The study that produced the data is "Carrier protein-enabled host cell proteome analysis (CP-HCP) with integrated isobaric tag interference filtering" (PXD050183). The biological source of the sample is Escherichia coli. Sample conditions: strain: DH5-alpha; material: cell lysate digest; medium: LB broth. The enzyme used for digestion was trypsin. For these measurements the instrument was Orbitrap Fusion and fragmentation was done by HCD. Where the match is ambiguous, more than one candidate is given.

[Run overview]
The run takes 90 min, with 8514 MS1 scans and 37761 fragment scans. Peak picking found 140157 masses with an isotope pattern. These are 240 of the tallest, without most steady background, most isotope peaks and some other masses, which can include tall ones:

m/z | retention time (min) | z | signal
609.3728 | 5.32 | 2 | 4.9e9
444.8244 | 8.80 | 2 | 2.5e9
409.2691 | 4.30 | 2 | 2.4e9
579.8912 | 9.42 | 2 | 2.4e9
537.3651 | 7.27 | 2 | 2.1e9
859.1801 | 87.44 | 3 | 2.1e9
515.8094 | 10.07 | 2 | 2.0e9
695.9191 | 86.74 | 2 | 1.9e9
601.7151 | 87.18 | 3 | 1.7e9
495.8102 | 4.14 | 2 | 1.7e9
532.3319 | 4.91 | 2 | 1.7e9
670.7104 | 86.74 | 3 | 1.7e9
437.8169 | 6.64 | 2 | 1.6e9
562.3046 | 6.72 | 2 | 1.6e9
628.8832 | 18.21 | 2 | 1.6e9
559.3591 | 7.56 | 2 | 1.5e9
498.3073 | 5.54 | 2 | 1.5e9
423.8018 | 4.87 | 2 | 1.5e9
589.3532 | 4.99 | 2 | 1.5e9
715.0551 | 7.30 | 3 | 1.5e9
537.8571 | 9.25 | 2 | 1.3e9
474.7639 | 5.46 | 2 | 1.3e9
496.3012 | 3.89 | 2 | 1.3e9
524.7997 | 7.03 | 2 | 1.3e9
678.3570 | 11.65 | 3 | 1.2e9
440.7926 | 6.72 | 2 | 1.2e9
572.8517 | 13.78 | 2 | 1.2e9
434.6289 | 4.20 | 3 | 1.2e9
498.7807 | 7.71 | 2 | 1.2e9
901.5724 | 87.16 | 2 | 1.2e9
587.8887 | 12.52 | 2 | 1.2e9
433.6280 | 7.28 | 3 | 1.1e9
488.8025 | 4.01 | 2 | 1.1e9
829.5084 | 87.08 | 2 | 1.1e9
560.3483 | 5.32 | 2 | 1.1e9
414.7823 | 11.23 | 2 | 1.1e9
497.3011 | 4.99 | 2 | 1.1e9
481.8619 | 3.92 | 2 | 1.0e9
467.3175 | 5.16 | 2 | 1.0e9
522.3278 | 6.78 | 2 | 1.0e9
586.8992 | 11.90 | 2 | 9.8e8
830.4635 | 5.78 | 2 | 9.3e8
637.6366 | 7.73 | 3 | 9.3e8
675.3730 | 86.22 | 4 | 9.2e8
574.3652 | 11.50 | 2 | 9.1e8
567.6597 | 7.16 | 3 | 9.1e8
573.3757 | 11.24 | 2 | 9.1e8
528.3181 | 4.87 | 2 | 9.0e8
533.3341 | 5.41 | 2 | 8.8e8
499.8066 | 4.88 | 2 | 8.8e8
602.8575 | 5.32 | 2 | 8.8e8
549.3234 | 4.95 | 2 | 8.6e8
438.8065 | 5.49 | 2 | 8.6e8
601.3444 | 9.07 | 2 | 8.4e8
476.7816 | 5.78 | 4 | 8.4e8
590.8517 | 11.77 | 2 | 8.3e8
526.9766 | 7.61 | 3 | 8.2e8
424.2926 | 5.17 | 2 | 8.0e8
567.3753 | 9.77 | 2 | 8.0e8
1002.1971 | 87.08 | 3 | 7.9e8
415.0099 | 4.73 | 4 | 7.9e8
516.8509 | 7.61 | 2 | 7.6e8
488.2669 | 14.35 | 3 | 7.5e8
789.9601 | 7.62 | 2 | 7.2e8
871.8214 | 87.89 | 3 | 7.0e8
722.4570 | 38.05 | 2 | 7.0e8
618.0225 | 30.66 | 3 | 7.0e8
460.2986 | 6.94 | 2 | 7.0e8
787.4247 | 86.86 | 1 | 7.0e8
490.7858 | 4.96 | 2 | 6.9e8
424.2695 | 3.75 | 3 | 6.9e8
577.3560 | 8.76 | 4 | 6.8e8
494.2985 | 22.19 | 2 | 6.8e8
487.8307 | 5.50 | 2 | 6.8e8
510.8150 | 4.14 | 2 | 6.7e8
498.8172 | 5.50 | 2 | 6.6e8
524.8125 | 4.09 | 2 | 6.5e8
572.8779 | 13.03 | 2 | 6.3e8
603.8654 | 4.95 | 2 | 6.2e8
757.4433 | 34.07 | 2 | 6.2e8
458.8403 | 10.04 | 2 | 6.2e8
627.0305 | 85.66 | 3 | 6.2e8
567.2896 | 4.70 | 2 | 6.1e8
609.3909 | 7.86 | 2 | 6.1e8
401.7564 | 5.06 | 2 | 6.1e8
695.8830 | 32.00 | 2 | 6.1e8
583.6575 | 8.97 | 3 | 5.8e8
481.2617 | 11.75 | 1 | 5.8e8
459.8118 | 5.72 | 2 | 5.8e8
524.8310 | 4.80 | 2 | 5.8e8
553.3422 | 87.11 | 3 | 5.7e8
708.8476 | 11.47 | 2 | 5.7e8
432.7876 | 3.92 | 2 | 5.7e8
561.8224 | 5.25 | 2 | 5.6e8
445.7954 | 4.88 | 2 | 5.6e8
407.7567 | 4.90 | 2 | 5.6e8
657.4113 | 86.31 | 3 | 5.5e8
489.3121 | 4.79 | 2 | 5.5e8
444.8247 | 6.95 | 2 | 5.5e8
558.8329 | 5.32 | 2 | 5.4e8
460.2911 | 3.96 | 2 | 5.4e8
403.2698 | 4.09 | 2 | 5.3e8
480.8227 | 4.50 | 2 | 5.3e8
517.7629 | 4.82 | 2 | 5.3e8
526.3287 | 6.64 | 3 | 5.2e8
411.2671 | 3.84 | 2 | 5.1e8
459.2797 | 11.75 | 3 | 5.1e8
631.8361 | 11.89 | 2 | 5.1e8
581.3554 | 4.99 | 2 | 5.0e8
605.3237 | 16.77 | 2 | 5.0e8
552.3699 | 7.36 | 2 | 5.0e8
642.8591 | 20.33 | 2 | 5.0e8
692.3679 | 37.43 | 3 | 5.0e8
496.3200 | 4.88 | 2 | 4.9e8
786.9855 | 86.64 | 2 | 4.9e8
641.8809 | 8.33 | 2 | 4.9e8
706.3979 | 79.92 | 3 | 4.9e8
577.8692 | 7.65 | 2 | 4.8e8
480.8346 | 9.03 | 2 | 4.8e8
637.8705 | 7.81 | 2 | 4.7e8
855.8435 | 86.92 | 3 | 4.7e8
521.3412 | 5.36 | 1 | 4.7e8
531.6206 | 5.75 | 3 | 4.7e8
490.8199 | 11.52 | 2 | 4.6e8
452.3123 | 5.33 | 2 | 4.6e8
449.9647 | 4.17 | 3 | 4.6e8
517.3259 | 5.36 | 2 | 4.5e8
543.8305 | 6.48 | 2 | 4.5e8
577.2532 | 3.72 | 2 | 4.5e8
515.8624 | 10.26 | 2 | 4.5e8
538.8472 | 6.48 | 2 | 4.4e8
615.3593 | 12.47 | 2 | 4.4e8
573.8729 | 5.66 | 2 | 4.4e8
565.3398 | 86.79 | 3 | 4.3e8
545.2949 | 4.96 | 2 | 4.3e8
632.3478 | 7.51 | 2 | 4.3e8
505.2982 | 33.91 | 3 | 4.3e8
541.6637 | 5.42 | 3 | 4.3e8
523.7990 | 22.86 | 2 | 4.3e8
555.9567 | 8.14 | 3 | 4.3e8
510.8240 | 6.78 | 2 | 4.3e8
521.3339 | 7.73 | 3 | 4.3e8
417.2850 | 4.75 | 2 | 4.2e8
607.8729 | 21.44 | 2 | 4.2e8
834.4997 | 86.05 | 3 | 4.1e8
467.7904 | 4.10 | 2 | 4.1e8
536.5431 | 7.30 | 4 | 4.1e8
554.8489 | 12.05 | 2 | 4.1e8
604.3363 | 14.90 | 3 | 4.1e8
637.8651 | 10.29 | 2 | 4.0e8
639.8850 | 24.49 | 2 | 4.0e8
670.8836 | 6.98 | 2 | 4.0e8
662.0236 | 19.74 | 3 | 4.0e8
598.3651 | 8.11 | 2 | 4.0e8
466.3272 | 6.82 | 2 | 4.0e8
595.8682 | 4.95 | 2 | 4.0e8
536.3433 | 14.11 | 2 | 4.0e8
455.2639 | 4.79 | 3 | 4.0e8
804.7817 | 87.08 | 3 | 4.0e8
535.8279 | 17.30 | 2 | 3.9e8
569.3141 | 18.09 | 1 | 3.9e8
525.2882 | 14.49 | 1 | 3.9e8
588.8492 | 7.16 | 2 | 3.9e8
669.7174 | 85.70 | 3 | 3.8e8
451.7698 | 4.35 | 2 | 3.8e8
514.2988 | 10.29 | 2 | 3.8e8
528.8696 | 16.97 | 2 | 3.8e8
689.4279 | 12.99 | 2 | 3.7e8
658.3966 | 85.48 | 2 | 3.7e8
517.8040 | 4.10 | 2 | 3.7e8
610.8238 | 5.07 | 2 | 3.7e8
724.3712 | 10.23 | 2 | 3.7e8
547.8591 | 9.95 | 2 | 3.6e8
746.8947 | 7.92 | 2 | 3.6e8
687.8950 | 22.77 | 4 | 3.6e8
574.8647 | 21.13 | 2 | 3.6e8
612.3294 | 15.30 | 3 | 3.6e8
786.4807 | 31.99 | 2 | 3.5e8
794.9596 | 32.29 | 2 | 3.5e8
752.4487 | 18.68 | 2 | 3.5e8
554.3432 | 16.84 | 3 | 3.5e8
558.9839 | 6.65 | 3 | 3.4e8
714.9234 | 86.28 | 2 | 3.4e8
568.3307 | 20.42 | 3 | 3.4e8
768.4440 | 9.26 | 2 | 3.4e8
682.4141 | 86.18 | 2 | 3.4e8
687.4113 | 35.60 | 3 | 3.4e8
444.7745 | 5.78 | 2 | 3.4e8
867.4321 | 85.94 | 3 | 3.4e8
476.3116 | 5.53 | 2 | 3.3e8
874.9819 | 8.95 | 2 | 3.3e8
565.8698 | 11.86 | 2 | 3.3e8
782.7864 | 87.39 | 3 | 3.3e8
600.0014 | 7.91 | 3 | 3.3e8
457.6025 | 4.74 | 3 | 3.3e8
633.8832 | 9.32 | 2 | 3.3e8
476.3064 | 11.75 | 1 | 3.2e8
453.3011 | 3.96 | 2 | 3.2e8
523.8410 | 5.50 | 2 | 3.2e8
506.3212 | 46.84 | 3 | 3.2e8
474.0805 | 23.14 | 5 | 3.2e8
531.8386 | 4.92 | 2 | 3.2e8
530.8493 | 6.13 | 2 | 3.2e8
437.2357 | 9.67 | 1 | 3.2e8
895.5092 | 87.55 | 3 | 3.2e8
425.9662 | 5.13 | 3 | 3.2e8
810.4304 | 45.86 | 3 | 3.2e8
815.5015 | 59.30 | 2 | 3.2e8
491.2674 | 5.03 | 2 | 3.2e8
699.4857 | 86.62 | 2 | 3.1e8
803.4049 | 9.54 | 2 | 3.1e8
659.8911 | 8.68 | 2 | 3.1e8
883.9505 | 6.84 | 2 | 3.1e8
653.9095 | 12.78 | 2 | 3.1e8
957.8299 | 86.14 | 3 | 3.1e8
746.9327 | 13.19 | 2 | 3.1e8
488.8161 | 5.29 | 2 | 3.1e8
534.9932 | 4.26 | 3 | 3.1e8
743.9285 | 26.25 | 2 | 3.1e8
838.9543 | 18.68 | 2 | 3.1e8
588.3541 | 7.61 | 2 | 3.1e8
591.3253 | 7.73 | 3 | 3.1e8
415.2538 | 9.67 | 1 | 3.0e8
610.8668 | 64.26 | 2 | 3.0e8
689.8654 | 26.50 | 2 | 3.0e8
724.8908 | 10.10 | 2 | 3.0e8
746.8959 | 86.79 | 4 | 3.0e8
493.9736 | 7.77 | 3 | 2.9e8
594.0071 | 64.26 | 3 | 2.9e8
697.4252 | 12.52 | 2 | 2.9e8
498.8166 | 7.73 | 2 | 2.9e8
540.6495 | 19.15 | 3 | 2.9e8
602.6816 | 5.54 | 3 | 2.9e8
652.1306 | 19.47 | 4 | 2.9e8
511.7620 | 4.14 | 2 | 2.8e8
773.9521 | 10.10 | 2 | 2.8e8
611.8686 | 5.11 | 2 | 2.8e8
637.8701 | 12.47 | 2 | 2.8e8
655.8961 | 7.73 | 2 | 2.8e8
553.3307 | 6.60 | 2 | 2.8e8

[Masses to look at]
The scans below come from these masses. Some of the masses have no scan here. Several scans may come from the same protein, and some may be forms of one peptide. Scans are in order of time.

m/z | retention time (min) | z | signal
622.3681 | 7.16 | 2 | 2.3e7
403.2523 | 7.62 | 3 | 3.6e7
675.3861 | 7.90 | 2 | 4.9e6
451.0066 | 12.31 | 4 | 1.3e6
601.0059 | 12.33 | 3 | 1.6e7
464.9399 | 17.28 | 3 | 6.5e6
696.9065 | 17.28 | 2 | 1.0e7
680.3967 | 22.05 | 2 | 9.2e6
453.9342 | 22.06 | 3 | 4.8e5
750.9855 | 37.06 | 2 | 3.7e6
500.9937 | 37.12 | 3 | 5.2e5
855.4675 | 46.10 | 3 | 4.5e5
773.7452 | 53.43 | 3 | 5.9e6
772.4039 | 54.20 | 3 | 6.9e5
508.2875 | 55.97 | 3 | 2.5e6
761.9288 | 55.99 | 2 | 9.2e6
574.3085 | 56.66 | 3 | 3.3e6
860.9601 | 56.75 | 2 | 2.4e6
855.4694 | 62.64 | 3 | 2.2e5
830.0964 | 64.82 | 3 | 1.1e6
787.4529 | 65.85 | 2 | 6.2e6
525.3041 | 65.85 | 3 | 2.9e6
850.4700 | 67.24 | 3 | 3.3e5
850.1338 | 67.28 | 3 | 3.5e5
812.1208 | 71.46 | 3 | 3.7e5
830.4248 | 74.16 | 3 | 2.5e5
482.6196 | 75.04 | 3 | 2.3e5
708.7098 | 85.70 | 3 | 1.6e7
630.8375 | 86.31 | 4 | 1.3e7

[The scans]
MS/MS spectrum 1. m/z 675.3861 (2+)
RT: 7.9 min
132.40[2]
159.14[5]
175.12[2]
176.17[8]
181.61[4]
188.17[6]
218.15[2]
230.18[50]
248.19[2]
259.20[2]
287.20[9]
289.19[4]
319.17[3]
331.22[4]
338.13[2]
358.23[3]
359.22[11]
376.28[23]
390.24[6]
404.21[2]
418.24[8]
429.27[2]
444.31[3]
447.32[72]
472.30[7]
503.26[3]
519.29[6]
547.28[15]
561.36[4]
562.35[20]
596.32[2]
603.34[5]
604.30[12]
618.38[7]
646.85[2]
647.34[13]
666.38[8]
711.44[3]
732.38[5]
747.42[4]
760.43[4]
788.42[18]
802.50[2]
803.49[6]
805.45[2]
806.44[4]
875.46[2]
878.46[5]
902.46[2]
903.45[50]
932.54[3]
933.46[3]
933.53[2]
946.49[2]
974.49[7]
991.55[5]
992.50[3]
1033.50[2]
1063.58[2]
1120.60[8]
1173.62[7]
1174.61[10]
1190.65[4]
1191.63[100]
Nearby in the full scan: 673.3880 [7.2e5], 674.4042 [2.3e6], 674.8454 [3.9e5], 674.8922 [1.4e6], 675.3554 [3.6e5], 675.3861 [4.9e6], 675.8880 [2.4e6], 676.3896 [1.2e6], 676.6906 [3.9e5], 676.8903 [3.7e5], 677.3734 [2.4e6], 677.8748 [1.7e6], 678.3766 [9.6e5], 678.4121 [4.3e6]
Fragment matches: {"376.28": "y1", "447.32": "y2", "561.36": "y3", "618.38": "y4", "747.42": "y5", "878.46": "y6", "991.55": "y7", "359.22": "b1", "472.30": "b2", "603.34": "b3", "732.38": "b4", "903.45": "b6", "974.49": "b7", "331.22": "a1", "444.31": "a2", "875.46": "a6", "946.49": "a7", "666.38": "prec-H2O++"}
First choice: [TMT6plex]-ELMEGNAK[TMT6plex]
Assignment confidence: confident
From: Ribonucleoside-diphosphate reductase 1 subunit beta (nrdB, P69925)
Apparently also in the isolation window: [TMT6plex]-GMEGAINAK[TMT6plex] (2+, m/z 674.89): b2 418.24, b3 547.28, b4 604.30, b6 788.42, y6 802.50, b7 902.46

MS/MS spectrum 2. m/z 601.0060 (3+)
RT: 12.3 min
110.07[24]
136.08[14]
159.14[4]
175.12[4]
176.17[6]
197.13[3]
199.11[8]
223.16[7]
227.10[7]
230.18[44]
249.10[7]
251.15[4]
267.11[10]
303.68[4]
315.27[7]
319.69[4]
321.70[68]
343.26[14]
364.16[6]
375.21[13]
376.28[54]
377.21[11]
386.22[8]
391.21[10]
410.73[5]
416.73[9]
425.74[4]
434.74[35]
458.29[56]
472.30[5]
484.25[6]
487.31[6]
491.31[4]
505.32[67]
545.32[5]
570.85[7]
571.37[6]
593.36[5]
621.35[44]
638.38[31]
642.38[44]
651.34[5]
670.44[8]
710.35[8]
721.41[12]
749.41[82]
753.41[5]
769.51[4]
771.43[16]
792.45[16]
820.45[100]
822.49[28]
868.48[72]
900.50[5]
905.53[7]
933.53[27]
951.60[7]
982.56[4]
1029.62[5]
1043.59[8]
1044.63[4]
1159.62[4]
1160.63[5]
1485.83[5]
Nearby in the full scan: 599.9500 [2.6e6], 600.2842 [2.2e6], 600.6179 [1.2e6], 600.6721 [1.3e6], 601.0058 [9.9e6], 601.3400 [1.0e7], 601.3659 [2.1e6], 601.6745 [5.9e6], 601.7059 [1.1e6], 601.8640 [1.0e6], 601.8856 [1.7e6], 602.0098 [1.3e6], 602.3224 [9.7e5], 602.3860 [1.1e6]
Fragment matches: {"376.28": "y1", "505.32": "y2", "642.38": "y3", "321.70": "y3++", "771.43": "y4", "386.22": "y4++", "868.48": "y5", "434.74": "y5++", "343.26": "b1", "458.29": "b2", "621.35": "b3", "749.41": "b4", "820.45": "b5", "933.53": "b6", "1159.62": "b8", "487.31": "y2-H2O", "753.41": "y4-H2O", "377.21": "y4-H2O++", "425.74": "y5-H2O++", "315.27": "a1", "593.36": "a3", "721.41": "a4", "792.45": "a5", "905.53": "a6", "199.11": "int(PE-CO)", "227.10": "int(PE)", "249.10": "int(EH-H2O)", "267.11": "int(EH)", "364.16": "int(PEH)", "110.07": "imm(H)", "136.08": "imm(Y)", "1160.63": "b8 M+1"}
First choice: [TMT6plex]-IDYQALPEHEK[TMT6plex]
Assignment confidence: confident
From: Ribonucleoside-diphosphate reductase 1 subunit beta (nrdB, P69925)

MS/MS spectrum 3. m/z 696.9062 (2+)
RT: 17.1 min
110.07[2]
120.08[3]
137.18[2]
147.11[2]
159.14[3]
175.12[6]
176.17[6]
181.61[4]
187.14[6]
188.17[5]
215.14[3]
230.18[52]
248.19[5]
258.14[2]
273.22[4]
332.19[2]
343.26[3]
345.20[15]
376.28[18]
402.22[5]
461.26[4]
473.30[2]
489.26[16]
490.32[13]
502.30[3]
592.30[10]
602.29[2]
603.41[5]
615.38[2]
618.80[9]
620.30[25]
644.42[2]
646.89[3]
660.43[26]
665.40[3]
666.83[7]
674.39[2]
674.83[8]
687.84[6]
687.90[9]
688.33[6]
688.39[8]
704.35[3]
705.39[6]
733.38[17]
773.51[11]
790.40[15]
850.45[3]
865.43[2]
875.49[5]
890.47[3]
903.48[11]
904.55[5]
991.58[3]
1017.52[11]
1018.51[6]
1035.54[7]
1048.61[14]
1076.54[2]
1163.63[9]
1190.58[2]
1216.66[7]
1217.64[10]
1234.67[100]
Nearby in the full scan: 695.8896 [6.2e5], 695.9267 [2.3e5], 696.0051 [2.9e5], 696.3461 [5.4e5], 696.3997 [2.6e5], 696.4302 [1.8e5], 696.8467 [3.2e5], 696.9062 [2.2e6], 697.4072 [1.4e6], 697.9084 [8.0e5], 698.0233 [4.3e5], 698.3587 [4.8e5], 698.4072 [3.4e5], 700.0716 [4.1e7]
Fragment matches: {"376.28": "y1", "490.32": "y2", "603.41": "y3", "660.43": "y4", "773.51": "y5", "904.55": "y6", "991.58": "y7", "1048.61": "y8", "345.20": "b1", "402.22": "b2", "489.26": "b3", "620.30": "b4", "733.38": "b5", "790.40": "b6", "903.48": "b7", "1017.52": "b8", "473.30": "y2-NH3", "602.29": "b4-H2O", "461.26": "a3", "592.30": "a4", "705.39": "a5", "875.49": "a7", "687.90": "prec-H2O++", "688.39": "prec-NH3++"}
First choice: [TMT6plex]-DGSMIGLNK[TMT6plex]
Assignment confidence: confident
From: Ribonucleoside-diphosphate reductase 1 subunit beta (nrdB, P69925)

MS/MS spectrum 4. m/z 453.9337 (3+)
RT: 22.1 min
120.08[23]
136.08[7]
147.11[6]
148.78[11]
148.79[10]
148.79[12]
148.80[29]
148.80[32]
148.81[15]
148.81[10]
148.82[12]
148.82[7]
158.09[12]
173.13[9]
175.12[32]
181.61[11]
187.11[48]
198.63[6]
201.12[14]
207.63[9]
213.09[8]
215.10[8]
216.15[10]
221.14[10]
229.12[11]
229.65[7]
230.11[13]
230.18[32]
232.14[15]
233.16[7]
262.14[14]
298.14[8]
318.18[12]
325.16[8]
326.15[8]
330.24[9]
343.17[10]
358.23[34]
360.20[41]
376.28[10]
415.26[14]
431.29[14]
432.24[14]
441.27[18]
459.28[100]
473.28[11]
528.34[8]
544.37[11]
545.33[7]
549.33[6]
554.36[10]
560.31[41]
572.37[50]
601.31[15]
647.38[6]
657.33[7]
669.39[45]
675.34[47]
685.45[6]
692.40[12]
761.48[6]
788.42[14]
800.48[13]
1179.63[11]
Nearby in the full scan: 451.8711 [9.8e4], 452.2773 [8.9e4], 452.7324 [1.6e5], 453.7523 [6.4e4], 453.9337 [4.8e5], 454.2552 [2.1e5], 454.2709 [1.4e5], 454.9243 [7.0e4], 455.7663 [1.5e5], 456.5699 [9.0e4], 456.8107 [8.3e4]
Fragment matches: {"175.12": "y1", "232.14": "y2", "360.20": "y3", "473.28": "y4", "560.31": "y5", "675.34": "y6", "788.42": "y7", "685.45": "b4", "800.48": "b5", "158.09": "y1-NH3", "343.17": "y3-NH3", "657.33": "y6-H2O", "173.13": "int(SI-CO)", "201.12": "int(SI)", "229.12": "int(LD)"}
First choice: [TMT6plex]-QTLLDSIQGR
Assignment confidence: confident
From: Ribonucleoside-diphosphate reductase 1 subunit beta (nrdB, P69925)

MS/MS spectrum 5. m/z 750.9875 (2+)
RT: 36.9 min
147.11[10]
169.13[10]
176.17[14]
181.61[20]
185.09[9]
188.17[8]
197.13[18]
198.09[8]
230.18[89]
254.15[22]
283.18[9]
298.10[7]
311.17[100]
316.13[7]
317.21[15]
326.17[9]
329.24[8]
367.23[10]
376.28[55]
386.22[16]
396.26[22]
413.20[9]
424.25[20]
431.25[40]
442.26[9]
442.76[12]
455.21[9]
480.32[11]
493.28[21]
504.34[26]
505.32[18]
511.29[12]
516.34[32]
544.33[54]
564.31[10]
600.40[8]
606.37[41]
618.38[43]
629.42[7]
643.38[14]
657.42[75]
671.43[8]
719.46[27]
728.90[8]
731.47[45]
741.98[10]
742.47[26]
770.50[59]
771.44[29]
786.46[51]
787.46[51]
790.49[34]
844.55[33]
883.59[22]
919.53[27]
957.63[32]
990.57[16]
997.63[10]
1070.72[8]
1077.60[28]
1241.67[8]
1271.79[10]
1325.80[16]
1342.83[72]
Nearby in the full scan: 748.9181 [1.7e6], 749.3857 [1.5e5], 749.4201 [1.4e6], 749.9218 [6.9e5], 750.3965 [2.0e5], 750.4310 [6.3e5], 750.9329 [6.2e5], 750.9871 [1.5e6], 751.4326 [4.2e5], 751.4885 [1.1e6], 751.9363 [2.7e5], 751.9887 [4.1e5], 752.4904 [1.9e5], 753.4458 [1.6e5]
Fragment matches: {"376.28": "y1", "504.34": "y3", "618.38": "y4", "731.47": "y5", "844.55": "y6", "957.63": "y7", "1070.72": "y8", "317.21": "b1", "431.25": "b2", "544.33": "b3", "657.42": "b4", "770.50": "b5", "883.59": "b6", "997.63": "b7", "516.34": "a3", "629.42": "a4", "741.98": "prec-H2O++", "742.47": "prec-NH3++"}
First choice: [TMT6plex]-SNILIINGAK[TMT6plex]
Assignment confidence: confident
From: NADPH:quinone oxidoreductase MdaB (mdaB, P0AEY7)

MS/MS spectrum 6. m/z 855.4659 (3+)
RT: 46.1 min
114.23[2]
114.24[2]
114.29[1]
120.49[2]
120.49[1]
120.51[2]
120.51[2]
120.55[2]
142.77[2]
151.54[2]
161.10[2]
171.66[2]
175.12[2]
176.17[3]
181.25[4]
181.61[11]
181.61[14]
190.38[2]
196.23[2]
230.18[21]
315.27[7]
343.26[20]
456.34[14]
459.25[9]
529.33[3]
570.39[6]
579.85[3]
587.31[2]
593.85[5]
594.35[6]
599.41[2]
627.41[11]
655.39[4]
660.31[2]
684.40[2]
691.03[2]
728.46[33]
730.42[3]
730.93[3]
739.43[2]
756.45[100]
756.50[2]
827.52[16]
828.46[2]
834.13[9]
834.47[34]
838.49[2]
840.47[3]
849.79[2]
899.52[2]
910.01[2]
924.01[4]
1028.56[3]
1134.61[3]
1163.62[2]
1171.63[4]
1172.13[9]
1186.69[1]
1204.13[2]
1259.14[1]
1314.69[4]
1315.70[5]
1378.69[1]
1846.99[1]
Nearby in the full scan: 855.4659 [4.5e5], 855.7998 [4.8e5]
Fragment matches: {"175.12": "y1", "655.39": "y6", "840.47": "y8", "1134.61": "y10", "1378.69": "y12", "459.25": "b2", "587.31": "b3", "529.33": "b5++", "1186.69": "b6", "593.85": "b6++", "1846.99": "y14-H2O", "924.01": "y14-H2O++", "834.13": "prec-CH4SO+++", "849.79": "prec-NH3+++", "594.35": "b6++ M+1"}
First choice: [TMT6plex]-NDQLK[TMT6plex]EPM[Oxidation]FFGQPVNVAR
Assignment confidence: probable
From: Ribonucleoside-diphosphate reductase 1 subunit beta (nrdB, P69925)

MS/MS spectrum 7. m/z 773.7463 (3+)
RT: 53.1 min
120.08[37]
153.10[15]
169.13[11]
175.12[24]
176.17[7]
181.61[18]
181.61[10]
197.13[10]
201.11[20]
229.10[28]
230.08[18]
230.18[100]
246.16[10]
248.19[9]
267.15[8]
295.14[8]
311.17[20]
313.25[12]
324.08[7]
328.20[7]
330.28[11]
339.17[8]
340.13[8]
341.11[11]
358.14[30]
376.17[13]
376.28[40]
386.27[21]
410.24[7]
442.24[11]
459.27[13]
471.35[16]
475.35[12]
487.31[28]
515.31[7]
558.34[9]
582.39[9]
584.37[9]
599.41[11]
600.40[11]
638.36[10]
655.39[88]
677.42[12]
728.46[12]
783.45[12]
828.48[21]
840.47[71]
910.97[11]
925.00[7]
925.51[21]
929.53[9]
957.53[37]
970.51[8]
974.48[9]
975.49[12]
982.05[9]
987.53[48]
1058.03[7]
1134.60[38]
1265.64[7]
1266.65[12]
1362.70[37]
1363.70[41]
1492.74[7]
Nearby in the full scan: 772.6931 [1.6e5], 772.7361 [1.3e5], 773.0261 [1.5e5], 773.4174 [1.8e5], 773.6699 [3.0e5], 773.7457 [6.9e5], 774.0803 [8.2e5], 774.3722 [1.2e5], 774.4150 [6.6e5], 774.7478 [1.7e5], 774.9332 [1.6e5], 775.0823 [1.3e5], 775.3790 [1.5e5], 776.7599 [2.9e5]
Against scan 6, the neutral mass is about 245.16 Da lighter. The peaks in common include scan 6's y1, y6, y8 and y10.
Fragment matches: {"175.12": "y1", "246.16": "y2", "459.27": "y4", "558.34": "y5", "655.39": "y6", "328.20": "y6++", "783.45": "y7", "840.47": "y8", "987.53": "y9", "1134.60": "y10", "1265.64": "y11", "1362.70": "y12", "925.00": "y14++", "230.08": "b2", "358.14": "b3", "828.48": "b5", "957.53": "b6", "442.24": "y4-NH3", "638.36": "y6-NH3", "970.51": "y9-NH3", "341.11": "b3-NH3", "929.53": "a6", "169.13": "int(PV-CO)", "197.13": "int(PV)", "201.11": "int(PM-CO)", "229.10": "int(PM)", "267.15": "int(FF-CO)", "295.14": "int(FF)", "311.17": "int(PVN)", "376.17": "int(PMF)", "410.24": "int(PVNV)", "120.08": "imm(F)", "1363.70": "y12 M+1"}
First choice: NDQLK[TMT6plex]EPMFFGQPVNVAR
Assignment confidence: confident
From: Ribonucleoside-diphosphate reductase 1 subunit beta (nrdB, P69925)

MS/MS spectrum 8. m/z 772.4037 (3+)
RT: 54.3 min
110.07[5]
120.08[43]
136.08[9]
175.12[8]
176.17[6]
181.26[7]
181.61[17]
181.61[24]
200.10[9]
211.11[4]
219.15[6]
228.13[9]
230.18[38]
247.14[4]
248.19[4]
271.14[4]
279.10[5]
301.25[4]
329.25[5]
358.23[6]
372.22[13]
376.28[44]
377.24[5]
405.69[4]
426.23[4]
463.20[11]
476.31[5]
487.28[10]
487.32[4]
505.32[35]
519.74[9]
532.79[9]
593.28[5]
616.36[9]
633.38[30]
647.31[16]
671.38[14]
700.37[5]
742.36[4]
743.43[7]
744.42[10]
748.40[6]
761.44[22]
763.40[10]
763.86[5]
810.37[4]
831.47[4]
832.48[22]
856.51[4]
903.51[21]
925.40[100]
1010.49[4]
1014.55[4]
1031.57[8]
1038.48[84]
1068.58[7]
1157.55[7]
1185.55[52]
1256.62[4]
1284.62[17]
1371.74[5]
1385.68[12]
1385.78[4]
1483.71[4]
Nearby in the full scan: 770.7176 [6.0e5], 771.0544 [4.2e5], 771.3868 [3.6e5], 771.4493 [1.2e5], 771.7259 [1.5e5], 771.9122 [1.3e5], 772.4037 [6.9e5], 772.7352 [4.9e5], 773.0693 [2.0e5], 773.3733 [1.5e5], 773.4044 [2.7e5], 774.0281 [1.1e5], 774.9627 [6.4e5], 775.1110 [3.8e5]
Fragment matches: {"376.28": "y1", "505.32": "y2", "633.38": "y3", "761.44": "y4", "832.48": "y5", "903.51": "y6", "1031.57": "y7", "358.23": "b1", "487.28": "b2", "647.31": "b3", "810.37": "b4", "925.40": "b5", "1038.48": "b6", "1185.55": "b7", "1284.62": "b8", "1483.71": "b10", "487.32": "y2-H2O", "616.36": "y3-NH3", "743.43": "y4-H2O", "744.42": "y4-NH3", "372.22": "y4-H2O++", "1014.55": "y7-NH3", "1010.49": "a6", "1157.55": "a7", "1256.62": "a8", "200.10": "int(QA)", "219.15": "int(FV-CO)", "228.13": "int(VQ)", "247.14": "int(FV)", "271.14": "int(QAA)", "279.10": "int(YD)", "120.08": "imm(F)", "136.08": "imm(Y)"}
First choice: [TMT6plex]-QEC[Carbamidomethyl]YDLFVQAAQQEK[TMT6plex]
Assignment confidence: confident
From: Ribonucleoside-diphosphate reductase 1 subunit beta (nrdB, P69925)

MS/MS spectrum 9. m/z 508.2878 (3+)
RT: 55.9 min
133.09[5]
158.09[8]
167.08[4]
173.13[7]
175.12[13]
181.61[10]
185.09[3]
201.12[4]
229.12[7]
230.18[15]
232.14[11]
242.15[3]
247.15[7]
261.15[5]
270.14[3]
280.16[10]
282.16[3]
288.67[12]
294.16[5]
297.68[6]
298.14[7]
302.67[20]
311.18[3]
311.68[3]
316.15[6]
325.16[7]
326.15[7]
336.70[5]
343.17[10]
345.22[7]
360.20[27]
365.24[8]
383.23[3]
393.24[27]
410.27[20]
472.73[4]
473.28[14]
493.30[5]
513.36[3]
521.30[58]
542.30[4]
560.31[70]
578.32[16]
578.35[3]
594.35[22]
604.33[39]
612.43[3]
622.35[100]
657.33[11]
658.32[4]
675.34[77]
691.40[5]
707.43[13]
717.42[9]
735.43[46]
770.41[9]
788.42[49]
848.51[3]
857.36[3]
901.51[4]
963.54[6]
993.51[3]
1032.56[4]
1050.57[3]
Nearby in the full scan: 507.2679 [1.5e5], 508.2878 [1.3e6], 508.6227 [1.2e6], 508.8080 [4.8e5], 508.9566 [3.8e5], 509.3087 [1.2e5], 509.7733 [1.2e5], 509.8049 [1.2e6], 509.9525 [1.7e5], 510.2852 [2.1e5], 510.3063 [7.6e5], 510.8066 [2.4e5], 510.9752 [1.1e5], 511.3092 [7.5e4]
Relative to scan 4, the neutral mass is about 163.06 Da heavier. Shared peaks include that scan's y1, y2, y3, y4, y5, y6 and y7. Moved by the same mass: scan 4's b4 to 848.51 (b5 here), b5 to 963.54 (b6 here).
Fragment matches: {"175.12": "y1", "232.14": "y2", "360.20": "y3", "473.28": "y4", "560.31": "y5", "675.34": "y6", "788.42": "y7", "901.51": "y8", "622.35": "b3", "735.43": "b4", "848.51": "b5", "963.54": "b6", "1050.57": "b7", "158.09": "y1-NH3", "343.17": "y3-NH3", "542.30": "y5-H2O", "657.33": "y6-H2O", "658.32": "y6-NH3", "770.41": "y7-H2O", "604.33": "b3-H2O", "717.42": "b4-H2O", "1032.56": "b7-H2O", "594.35": "a3", "173.13": "int(SI-CO)", "201.12": "int(SI)", "229.12": "int(LD)", "242.15": "int(IQ)", "298.14": "int(LDS-H2O)", "316.15": "int(LDS)"}
First choice: [TMT6plex]-YQTLLDSIQGR
Assignment confidence: confident
From: Ribonucleoside-diphosphate reductase 1 subunit beta (nrdB, P69925)

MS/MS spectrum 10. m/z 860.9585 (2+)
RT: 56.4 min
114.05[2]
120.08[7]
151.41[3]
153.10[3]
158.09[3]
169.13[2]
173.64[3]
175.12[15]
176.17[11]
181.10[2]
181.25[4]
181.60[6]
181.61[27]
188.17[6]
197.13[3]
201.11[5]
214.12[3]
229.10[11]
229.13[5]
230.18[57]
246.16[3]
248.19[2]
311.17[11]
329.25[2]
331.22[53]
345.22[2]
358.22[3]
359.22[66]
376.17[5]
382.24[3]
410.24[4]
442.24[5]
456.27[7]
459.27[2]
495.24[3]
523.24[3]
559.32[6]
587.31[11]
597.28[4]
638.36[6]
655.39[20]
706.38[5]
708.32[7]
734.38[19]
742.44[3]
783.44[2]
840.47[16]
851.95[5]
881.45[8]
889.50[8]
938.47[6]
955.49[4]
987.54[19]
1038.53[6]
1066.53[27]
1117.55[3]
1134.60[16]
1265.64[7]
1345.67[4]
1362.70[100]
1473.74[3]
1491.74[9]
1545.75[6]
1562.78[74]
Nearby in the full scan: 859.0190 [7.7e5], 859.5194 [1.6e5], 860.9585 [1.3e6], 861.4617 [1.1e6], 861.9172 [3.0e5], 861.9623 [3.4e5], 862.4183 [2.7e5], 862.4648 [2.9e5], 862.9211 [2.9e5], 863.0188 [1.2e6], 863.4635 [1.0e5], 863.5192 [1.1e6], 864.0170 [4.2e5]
Relative to scan 7, the neutral mass is about 598.31 Da lighter. Shared peaks include scan 7's y4, y6, y7, y8, y9, y10, y11 and y12.
Fragment matches: {"175.12": "y1", "246.16": "y2", "345.22": "y3", "459.27": "y4", "655.39": "y6", "783.44": "y7", "840.47": "y8", "987.54": "y9", "1134.60": "y10", "1265.64": "y11", "1362.70": "y12", "456.27": "b2", "587.31": "b3", "734.38": "b4", "881.45": "b5", "938.47": "b6", "1066.53": "b7", "158.09": "y1-NH3", "229.13": "y2-NH3", "442.24": "y4-NH3", "638.36": "y6-NH3", "1345.67": "y12-NH3", "559.32": "a3", "1038.53": "a7", "851.95": "prec-H2O++", "169.13": "int(PV-CO)", "197.13": "int(PV)", "201.11": "int(PM-CO)", "214.12": "int(VN)", "229.10": "int(PM)", "311.17": "int(PVN)", "376.17": "int(PMF)", "410.24": "int(PVNV)", "523.24": "int(PMFF)", "708.32": "int(PMFFGQ)", "120.08": "imm(F)"}
First choice: [TMT6plex]-EPMFFGQPVNVAR
Assignment confidence: confident
From: Ribonucleoside-diphosphate reductase 1 subunit beta (nrdB, P69925)

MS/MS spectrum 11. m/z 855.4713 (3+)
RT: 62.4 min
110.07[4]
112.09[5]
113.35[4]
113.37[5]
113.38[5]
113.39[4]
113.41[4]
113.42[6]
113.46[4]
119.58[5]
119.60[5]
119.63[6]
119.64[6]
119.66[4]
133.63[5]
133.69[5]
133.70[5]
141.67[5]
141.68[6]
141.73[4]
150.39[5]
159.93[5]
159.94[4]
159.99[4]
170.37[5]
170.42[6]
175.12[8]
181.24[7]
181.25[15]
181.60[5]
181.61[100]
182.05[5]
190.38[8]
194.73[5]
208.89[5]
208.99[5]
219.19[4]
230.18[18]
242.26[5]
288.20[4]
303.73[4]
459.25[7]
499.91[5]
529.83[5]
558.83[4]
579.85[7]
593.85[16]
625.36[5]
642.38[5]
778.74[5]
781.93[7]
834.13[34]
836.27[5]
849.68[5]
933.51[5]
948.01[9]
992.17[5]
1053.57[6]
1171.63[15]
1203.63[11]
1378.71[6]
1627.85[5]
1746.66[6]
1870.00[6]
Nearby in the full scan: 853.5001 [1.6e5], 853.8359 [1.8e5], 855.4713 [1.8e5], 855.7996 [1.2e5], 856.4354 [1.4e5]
The same precursor as scan 6, but 16 min later. The peaks in common include that scan's b2, b6++, y1 and y12.
Fragment matches: {"175.12": "y1", "1378.71": "y12", "459.25": "b2", "593.85": "b6++", "642.38": "b7++", "1053.57": "b14++", "834.13": "prec-CH4SO+++", "112.09": "imm(R-NH3)"}
First choice: [TMT6plex]-NDQLK[TMT6plex]EPM[Oxidation]FFGQPVNVAR
Assignment confidence: probable
From: Ribonucleoside-diphosphate reductase 1 subunit beta (nrdB, P69925)

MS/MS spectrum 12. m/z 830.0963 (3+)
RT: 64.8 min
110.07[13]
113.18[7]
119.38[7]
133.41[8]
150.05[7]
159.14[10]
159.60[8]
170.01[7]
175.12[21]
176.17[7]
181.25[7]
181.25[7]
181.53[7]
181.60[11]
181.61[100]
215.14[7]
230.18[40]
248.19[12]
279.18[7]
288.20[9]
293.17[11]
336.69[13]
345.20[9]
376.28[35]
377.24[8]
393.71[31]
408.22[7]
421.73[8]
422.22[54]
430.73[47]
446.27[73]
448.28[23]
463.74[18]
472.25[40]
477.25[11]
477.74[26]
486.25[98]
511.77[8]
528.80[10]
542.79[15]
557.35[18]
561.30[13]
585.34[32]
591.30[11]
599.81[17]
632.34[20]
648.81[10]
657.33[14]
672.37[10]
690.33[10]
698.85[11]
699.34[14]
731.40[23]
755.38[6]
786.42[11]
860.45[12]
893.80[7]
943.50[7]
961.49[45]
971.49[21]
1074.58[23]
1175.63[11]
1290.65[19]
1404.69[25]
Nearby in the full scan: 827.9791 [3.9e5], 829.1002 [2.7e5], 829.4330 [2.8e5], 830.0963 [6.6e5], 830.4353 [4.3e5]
Fragment matches: {"175.12": "y1", "288.20": "y2", "446.27": "y4", "561.30": "y5", "632.34": "y6", "731.40": "y7", "860.45": "y8", "430.73": "y8++", "961.49": "y9", "1074.58": "y10", "1175.63": "y11", "1290.65": "y12", "1404.69": "y13", "377.24": "b1", "448.28": "b2", "585.34": "b3", "293.17": "b3++", "672.37": "b4", "336.69": "b4++", "786.42": "b5", "393.71": "b5++", "422.22": "b6++", "971.49": "b7", "486.25": "b7++", "542.79": "b8++", "599.81": "b9++", "657.33": "b10++", "421.73": "y8-H2O++", "943.50": "y9-H2O", "472.25": "y9-H2O++", "528.80": "y10-H2O++", "477.25": "b7-H2O++", "477.74": "b7-NH3++", "591.30": "b9-NH3++", "648.81": "b10-NH3++", "698.85": "b11-H2O++", "699.34": "b11-NH3++", "755.38": "b12-H2O++", "557.35": "a3", "215.14": "int(TL)", "110.07": "imm(H)"}
First choice: [TMT6plex]-FAHSNGQLNDTLTEVADGTLR
Assignment confidence: confident
From: NADPH:quinone oxidoreductase MdaB (mdaB, P0AEY7)

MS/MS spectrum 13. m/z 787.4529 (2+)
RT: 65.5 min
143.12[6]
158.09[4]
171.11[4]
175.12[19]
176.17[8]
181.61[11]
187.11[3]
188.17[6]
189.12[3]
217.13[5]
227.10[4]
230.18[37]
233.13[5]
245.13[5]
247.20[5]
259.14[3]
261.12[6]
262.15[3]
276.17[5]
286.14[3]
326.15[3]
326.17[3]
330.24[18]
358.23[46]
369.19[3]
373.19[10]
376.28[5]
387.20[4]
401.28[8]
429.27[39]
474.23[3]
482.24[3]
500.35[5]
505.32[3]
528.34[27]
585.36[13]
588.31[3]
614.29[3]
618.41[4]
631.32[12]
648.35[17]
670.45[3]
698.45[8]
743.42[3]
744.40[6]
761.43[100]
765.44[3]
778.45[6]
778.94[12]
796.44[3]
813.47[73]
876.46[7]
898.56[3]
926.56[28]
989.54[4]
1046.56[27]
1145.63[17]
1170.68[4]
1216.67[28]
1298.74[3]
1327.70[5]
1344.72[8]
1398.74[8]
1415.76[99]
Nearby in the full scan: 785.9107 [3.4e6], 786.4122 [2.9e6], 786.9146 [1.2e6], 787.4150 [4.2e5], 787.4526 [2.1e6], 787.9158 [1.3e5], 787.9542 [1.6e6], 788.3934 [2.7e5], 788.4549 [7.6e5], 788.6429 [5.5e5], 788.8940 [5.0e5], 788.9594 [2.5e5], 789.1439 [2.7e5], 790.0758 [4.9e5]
Fragment matches: {"175.12": "y1", "276.17": "y2", "648.35": "y5", "761.43": "y6", "876.46": "y7", "989.54": "y8", "1046.56": "y9", "1145.63": "y10", "1216.67": "y11", "358.23": "b1", "429.27": "b2", "528.34": "b3", "585.36": "b4", "698.45": "b5", "813.47": "b6", "926.56": "b7", "1170.68": "b9", "1298.74": "b10", "158.09": "y1-NH3", "259.14": "y2-NH3", "387.20": "y3-NH3", "631.32": "y5-NH3", "743.42": "y6-H2O", "744.40": "y6-NH3", "796.44": "b6-NH3", "330.24": "a1", "401.28": "a2", "500.35": "a3", "670.45": "a5", "898.56": "a7", "778.45": "prec-H2O++", "778.94": "prec-NH3++", "143.12": "int(AV-CO)", "171.11": "int(AV)", "217.13": "int(PF-CO)", "245.13": "int(PF)", "286.14": "int(GLD)", "326.17": "int(DLP)", "373.19": "int(PFQ)", "474.23": "int(PFQT)"}
First choice: [TMT6plex]-QAVGLDLPFQTR
Assignment confidence: confident
From: Ribonucleoside-diphosphate reductase 1 subunit beta (nrdB, P69925)

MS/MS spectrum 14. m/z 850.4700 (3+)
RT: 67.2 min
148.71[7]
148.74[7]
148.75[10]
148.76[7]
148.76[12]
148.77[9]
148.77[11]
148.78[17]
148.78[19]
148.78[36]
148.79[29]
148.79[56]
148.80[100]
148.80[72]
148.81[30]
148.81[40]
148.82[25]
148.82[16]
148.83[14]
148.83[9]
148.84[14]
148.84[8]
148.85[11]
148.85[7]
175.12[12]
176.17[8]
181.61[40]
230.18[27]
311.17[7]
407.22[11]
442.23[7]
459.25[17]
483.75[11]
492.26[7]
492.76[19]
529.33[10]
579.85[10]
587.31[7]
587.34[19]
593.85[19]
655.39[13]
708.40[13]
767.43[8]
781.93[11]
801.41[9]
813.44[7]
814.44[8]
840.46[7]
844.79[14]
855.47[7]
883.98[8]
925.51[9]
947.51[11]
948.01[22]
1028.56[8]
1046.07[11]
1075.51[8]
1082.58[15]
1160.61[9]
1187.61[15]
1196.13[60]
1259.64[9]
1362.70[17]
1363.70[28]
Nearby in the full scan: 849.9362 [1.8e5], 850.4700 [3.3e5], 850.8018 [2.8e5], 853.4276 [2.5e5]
Fragment matches: nothing assigned
First choice: no reliable match

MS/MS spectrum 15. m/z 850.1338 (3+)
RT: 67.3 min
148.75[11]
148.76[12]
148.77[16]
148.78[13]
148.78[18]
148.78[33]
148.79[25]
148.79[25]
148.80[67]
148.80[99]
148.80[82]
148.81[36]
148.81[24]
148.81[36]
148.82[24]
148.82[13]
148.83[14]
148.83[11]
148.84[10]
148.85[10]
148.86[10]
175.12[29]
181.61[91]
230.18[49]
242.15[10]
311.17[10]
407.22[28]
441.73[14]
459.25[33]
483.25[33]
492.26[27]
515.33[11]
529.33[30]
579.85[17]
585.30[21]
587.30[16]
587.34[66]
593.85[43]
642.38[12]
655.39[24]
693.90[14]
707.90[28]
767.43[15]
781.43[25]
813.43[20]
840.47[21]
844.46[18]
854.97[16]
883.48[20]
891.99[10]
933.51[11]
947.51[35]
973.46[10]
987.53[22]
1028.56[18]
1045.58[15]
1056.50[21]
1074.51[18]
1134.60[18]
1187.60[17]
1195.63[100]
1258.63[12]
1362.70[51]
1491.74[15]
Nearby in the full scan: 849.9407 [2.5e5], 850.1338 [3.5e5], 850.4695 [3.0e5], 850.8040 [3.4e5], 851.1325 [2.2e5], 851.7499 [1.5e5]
Compared with scan 7, the neutral mass is about 229.16 Da heavier. The peaks in common include scan 7's y1, y6, y8, y9, y10 and y12. Moved by the same mass: that scan's b2 to 459.25, b3 to 587.30.
Fragment matches: {"175.12": "y1", "655.39": "y6", "840.47": "y8", "987.53": "y9", "1134.60": "y10", "1362.70": "y12", "1491.74": "y13", "459.25": "b2", "587.30": "b3", "529.33": "b5++", "593.85": "b6++", "642.38": "b7++", "707.90": "b8++", "781.43": "b9++", "854.97": "b10++", "883.48": "b11++", "947.51": "b12++", "1045.58": "b14++", "844.46": "prec-NH3+++"}
First choice: [TMT6plex]-NDQLK[TMT6plex]EPMFFGQPVNVAR
Assignment confidence: confident
From: Ribonucleoside-diphosphate reductase 1 subunit beta (nrdB, P69925)

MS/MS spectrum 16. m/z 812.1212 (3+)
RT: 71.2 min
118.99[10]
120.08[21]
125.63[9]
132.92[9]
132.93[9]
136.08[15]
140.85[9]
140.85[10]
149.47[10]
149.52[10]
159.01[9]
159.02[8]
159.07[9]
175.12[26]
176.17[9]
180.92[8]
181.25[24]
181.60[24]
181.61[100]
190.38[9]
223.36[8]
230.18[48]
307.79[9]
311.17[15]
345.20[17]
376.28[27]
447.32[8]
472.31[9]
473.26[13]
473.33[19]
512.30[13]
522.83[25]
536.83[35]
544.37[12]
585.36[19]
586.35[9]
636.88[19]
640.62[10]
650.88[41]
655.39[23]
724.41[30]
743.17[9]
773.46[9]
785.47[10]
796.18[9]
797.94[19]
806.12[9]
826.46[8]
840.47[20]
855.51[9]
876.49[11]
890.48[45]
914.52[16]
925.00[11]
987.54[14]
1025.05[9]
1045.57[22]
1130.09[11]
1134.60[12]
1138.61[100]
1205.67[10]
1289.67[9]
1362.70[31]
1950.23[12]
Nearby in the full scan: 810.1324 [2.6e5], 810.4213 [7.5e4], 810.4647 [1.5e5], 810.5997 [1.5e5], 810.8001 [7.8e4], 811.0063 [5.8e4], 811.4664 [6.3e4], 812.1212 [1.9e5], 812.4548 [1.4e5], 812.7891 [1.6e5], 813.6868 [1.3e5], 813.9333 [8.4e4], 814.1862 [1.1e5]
Against scan 15, the neutral mass is about 114.04 Da lighter. The peaks in common include scan 15's y1, y6, y8, y9, y10 and y12. Moved by the same mass, divided by the ion's charge: scan 15's b2 to 345.20 (b1 here), b3 to 473.26 (b2 here), b5++ to 472.31 (b4++ here), b6++ to 536.83 (b5++ here), b7++ to 585.36 (b6++ here).
Fragment matches: {"175.12": "y1", "655.39": "y6", "840.47": "y8", "987.54": "y9", "1134.60": "y10", "1362.70": "y12", "925.00": "y14++", "345.20": "b1", "473.26": "b2", "586.35": "b3", "472.31": "b4++", "536.83": "b5++", "585.36": "b6++", "650.88": "b7++", "724.41": "b8++", "797.94": "b9++", "826.46": "b10++", "890.48": "b11++", "1045.57": "b14++", "806.12": "prec-H2O+++", "120.08": "imm(F)"}
First choice: [TMT6plex]-DQLK[TMT6plex]EPMFFGQPVNVAR
Assignment confidence: confident
From: Ribonucleoside-diphosphate reductase 1 subunit beta (nrdB, P69925)

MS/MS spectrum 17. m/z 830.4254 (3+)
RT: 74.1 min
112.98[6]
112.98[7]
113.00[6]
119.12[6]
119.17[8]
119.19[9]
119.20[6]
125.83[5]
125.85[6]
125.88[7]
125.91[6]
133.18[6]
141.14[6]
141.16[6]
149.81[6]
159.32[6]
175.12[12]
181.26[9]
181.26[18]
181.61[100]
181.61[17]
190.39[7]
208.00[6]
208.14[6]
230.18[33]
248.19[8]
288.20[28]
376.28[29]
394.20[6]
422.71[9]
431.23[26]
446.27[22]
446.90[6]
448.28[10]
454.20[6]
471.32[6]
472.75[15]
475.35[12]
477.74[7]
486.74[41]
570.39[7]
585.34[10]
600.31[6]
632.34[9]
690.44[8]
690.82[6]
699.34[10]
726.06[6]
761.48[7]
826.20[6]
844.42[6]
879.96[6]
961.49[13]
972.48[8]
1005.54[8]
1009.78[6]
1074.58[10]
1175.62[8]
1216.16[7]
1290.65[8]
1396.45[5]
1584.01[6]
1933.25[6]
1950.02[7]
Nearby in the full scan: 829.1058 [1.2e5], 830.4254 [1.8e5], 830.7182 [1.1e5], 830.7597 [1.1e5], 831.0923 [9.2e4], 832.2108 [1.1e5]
Compared with scan 12, the neutral mass is about 0.99 Da heavier. Shared peaks include that scan's y1, y2, y4, y6, y9, y10, y11 and y12. Moved by the same mass, divided by the ion's charge: that scan's b5++ to 394.20, b6++ to 422.71, b7 to 972.48, b7++ to 486.74, b9++ to 600.31.
Fragment matches: {"175.12": "y1", "288.20": "y2", "446.27": "y4", "632.34": "y6", "961.49": "y9", "1074.58": "y10", "1175.62": "y11", "1290.65": "y12", "448.28": "b2", "585.34": "b3", "394.20": "b5++", "844.42": "b6", "422.71": "b6++", "972.48": "b7", "486.74": "b7++", "600.31": "b9++", "472.75": "y9-NH3++", "477.74": "b7-H2O++", "699.34": "b11-H2O++"}
First choice: [TMT6plex]-FAHSN[Deamidated]GQLNDTLTEVADGTLR
Assignment confidence: probable
From: NADPH:quinone oxidoreductase MdaB (mdaB, P0AEY7)

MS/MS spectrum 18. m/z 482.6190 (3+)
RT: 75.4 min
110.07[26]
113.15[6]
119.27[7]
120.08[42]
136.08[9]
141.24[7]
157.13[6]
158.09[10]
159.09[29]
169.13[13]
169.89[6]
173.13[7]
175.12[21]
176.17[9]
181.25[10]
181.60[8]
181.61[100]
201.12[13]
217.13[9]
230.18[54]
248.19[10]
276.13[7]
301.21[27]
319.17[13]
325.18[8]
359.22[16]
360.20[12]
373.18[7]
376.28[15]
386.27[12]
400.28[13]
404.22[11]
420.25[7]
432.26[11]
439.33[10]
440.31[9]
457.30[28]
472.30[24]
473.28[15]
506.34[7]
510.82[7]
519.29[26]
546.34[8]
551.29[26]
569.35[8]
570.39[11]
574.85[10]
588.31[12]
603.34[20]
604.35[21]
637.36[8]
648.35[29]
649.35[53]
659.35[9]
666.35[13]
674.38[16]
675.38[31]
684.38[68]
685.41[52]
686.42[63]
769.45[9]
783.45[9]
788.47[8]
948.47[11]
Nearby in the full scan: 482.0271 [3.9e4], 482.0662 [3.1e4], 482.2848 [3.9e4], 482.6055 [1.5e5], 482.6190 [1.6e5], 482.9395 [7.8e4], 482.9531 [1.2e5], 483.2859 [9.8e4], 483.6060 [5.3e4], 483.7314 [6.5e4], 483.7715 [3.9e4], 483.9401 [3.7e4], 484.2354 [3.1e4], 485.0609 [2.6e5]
Against scan 13, this peptide measures about 128.06 Da lighter. Shared peaks include that scan's y1 and y5. Moved by the same mass: that scan's b2 to 301.21 (b1 here), b3 to 400.28 (b2 here), b4 to 457.30 (b3 here), b5 to 570.39 (b4 here), b6 to 685.41 (b5 here).
Fragment matches: {"175.12": "y1", "404.22": "y3", "551.29": "y4", "648.35": "y5", "301.21": "b1", "400.28": "b2", "457.30": "b3", "570.39": "b4", "685.41": "b5", "158.09": "y1-NH3", "120.08": "imm(F)"}
First choice: [TMT6plex]-AVGLDLPFQTR
Assignment confidence: confident
From: Ribonucleoside-diphosphate reductase 1 subunit beta (nrdB, P69925)

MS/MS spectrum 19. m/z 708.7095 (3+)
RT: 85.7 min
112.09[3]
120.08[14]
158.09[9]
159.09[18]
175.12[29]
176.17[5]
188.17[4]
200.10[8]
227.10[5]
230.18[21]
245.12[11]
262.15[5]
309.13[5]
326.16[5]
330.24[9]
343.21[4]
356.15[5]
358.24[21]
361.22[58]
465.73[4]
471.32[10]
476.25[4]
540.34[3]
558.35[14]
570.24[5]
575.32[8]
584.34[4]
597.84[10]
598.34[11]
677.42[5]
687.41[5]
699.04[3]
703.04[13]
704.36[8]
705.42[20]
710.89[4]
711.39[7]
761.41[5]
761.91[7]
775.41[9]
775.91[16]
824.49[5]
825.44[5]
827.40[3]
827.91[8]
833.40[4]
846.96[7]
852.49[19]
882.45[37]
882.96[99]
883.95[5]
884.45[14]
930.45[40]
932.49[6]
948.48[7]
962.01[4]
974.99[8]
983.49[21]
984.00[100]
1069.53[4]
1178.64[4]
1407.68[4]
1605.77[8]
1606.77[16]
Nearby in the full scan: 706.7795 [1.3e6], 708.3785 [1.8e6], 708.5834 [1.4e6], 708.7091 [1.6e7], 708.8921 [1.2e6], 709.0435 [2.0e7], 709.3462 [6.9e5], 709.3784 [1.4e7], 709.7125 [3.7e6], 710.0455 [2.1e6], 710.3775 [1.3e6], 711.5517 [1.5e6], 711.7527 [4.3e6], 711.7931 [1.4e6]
Fragment matches: {"175.12": "y1", "262.15": "y2", "361.22": "y3", "476.25": "y4", "575.32": "y5", "704.36": "y6", "833.40": "y7", "930.45": "y8", "465.73": "y8++", "827.40": "y13++", "883.95": "y14++", "705.42": "b4", "852.49": "b5", "597.84": "b7++", "710.89": "b9++", "775.41": "b10++", "882.45": "b12++", "158.09": "y1-NH3", "245.12": "y2-NH3", "343.21": "y3-H2O", "1069.53": "y9-NH3", "687.41": "b4-H2O", "227.10": "int(PE)", "356.15": "int(PEE)", "570.24": "int(PEEVD)", "112.09": "imm(R-NH3)", "120.08": "imm(F)", "159.09": "imm(W)", "598.34": "b7++ M+1", "711.39": "b9++ M+1", "775.91": "b10++ M+1"}
First choice: [TMT6plex]-QLSFFWRPEEVDVSR
Assignment confidence: confident
From: Ribonucleoside-diphosphate reductase 1 subunit beta (nrdB, P69925)

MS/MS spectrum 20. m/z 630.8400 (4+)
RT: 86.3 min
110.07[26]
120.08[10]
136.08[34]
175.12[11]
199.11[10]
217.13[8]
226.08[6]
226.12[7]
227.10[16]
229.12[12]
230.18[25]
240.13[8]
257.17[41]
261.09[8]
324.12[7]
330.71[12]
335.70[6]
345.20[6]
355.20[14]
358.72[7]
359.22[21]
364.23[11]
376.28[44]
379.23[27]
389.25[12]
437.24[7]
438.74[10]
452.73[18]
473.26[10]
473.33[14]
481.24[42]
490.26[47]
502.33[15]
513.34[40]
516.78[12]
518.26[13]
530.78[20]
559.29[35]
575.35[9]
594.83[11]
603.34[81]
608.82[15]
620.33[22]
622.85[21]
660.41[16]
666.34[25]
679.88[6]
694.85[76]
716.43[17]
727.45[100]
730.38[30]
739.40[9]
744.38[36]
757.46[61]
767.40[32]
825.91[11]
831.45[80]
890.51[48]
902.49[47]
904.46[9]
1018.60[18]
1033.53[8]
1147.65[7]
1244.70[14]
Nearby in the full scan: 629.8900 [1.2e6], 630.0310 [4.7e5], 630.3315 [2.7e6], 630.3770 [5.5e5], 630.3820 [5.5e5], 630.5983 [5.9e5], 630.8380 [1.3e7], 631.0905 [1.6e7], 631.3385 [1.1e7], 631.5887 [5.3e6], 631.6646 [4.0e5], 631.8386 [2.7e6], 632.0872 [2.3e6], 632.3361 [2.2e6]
Fragment matches: {"376.28": "y1", "513.34": "y2", "257.17": "y2++", "660.41": "y3", "330.71": "y3++", "757.46": "y4", "379.23": "y4++", "345.20": "b1", "473.26": "b2", "620.33": "b3", "767.40": "b4", "904.46": "b5", "452.73": "b5++", "481.24": "b6++", "530.78": "b7++", "559.29": "b8++", "608.82": "b9++", "666.34": "b10++", "694.85": "b11++", "744.38": "b12++", "825.91": "b13++", "739.40": "a4", "110.07": "imm(H)", "120.08": "imm(F)", "136.08": "imm(Y)"}
First choice: [TMT6plex]-DQFFHGVGVDGVYLPFHK[TMT6plex]
Assignment confidence: probable
From: NADPH:quinone oxidoreductase MdaB (mdaB, P0AEY7)

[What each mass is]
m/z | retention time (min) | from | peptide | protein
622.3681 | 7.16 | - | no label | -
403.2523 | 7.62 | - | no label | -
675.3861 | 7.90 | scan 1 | [TMT6plex]-ELMEGNAK[TMT6plex] | nrdB
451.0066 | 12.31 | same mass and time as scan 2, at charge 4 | [TMT6plex]-IDYQALPEHEK[TMT6plex] | nrdB
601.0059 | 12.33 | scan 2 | [TMT6plex]-IDYQALPEHEK[TMT6plex] | nrdB
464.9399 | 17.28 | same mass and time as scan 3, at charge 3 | [TMT6plex]-DGSMIGLNK[TMT6plex] | nrdB
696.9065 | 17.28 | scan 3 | [TMT6plex]-DGSMIGLNK[TMT6plex] | nrdB
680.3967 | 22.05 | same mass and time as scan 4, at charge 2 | [TMT6plex]-QTLLDSIQGR | nrdB
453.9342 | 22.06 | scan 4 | [TMT6plex]-QTLLDSIQGR | nrdB
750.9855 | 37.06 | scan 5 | [TMT6plex]-SNILIINGAK[TMT6plex] | mdaB
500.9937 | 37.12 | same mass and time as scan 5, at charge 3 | [TMT6plex]-SNILIINGAK[TMT6plex] | mdaB
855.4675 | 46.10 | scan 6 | [TMT6plex]-NDQLK[TMT6plex]EPM[Oxidation]FFGQPVNVAR | nrdB
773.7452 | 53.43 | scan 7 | NDQLK[TMT6plex]EPMFFGQPVNVAR | nrdB
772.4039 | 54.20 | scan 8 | [TMT6plex]-QEC[Carbamidomethyl]YDLFVQAAQQEK[TMT6plex] | nrdB
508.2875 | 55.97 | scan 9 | [TMT6plex]-YQTLLDSIQGR | nrdB
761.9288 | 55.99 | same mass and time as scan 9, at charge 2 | [TMT6plex]-YQTLLDSIQGR | nrdB
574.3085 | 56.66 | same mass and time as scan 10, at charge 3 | [TMT6plex]-EPMFFGQPVNVAR | nrdB
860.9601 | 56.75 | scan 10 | [TMT6plex]-EPMFFGQPVNVAR | nrdB
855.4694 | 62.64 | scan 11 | [TMT6plex]-NDQLK[TMT6plex]EPM[Oxidation]FFGQPVNVAR | nrdB
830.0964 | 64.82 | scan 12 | [TMT6plex]-FAHSNGQLNDTLTEVADGTLR | mdaB
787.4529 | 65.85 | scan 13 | [TMT6plex]-QAVGLDLPFQTR | nrdB
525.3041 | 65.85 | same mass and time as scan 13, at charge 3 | [TMT6plex]-QAVGLDLPFQTR | nrdB
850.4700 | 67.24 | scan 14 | no label | -
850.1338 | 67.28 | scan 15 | [TMT6plex]-NDQLK[TMT6plex]EPMFFGQPVNVAR | nrdB
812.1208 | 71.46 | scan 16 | [TMT6plex]-DQLK[TMT6plex]EPMFFGQPVNVAR | nrdB
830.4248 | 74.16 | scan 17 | [TMT6plex]-FAHSN[Deamidated]GQLNDTLTEVADGTLR | mdaB
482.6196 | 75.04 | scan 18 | [TMT6plex]-AVGLDLPFQTR | nrdB
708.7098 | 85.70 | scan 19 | [TMT6plex]-QLSFFWRPEEVDVSR | nrdB
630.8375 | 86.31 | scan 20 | [TMT6plex]-DQFFHGVGVDGVYLPFHK[TMT6plex] | mdaB

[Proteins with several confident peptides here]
- Scans 1, 2, 3, 4, 6, 7, 8, 9, 10, 11, 13, 15, 16, 18 and 19: 12 peptides of Ribonucleoside-diphosphate reductase 1 subunit beta (nrdB, P69925). These scans cover residues 11-28, 44-58, 61-71, 80-90, 223-230, 271-285, 294-302 and 318-329 of its 376 residues.
- Scans 5, 12, 17 and 20: 3 peptides of NADPH:quinone oxidoreductase MdaB (mdaB, P0AEY7). These scans cover residues 2-11, 13-33 and 136-153 of its 193 residues.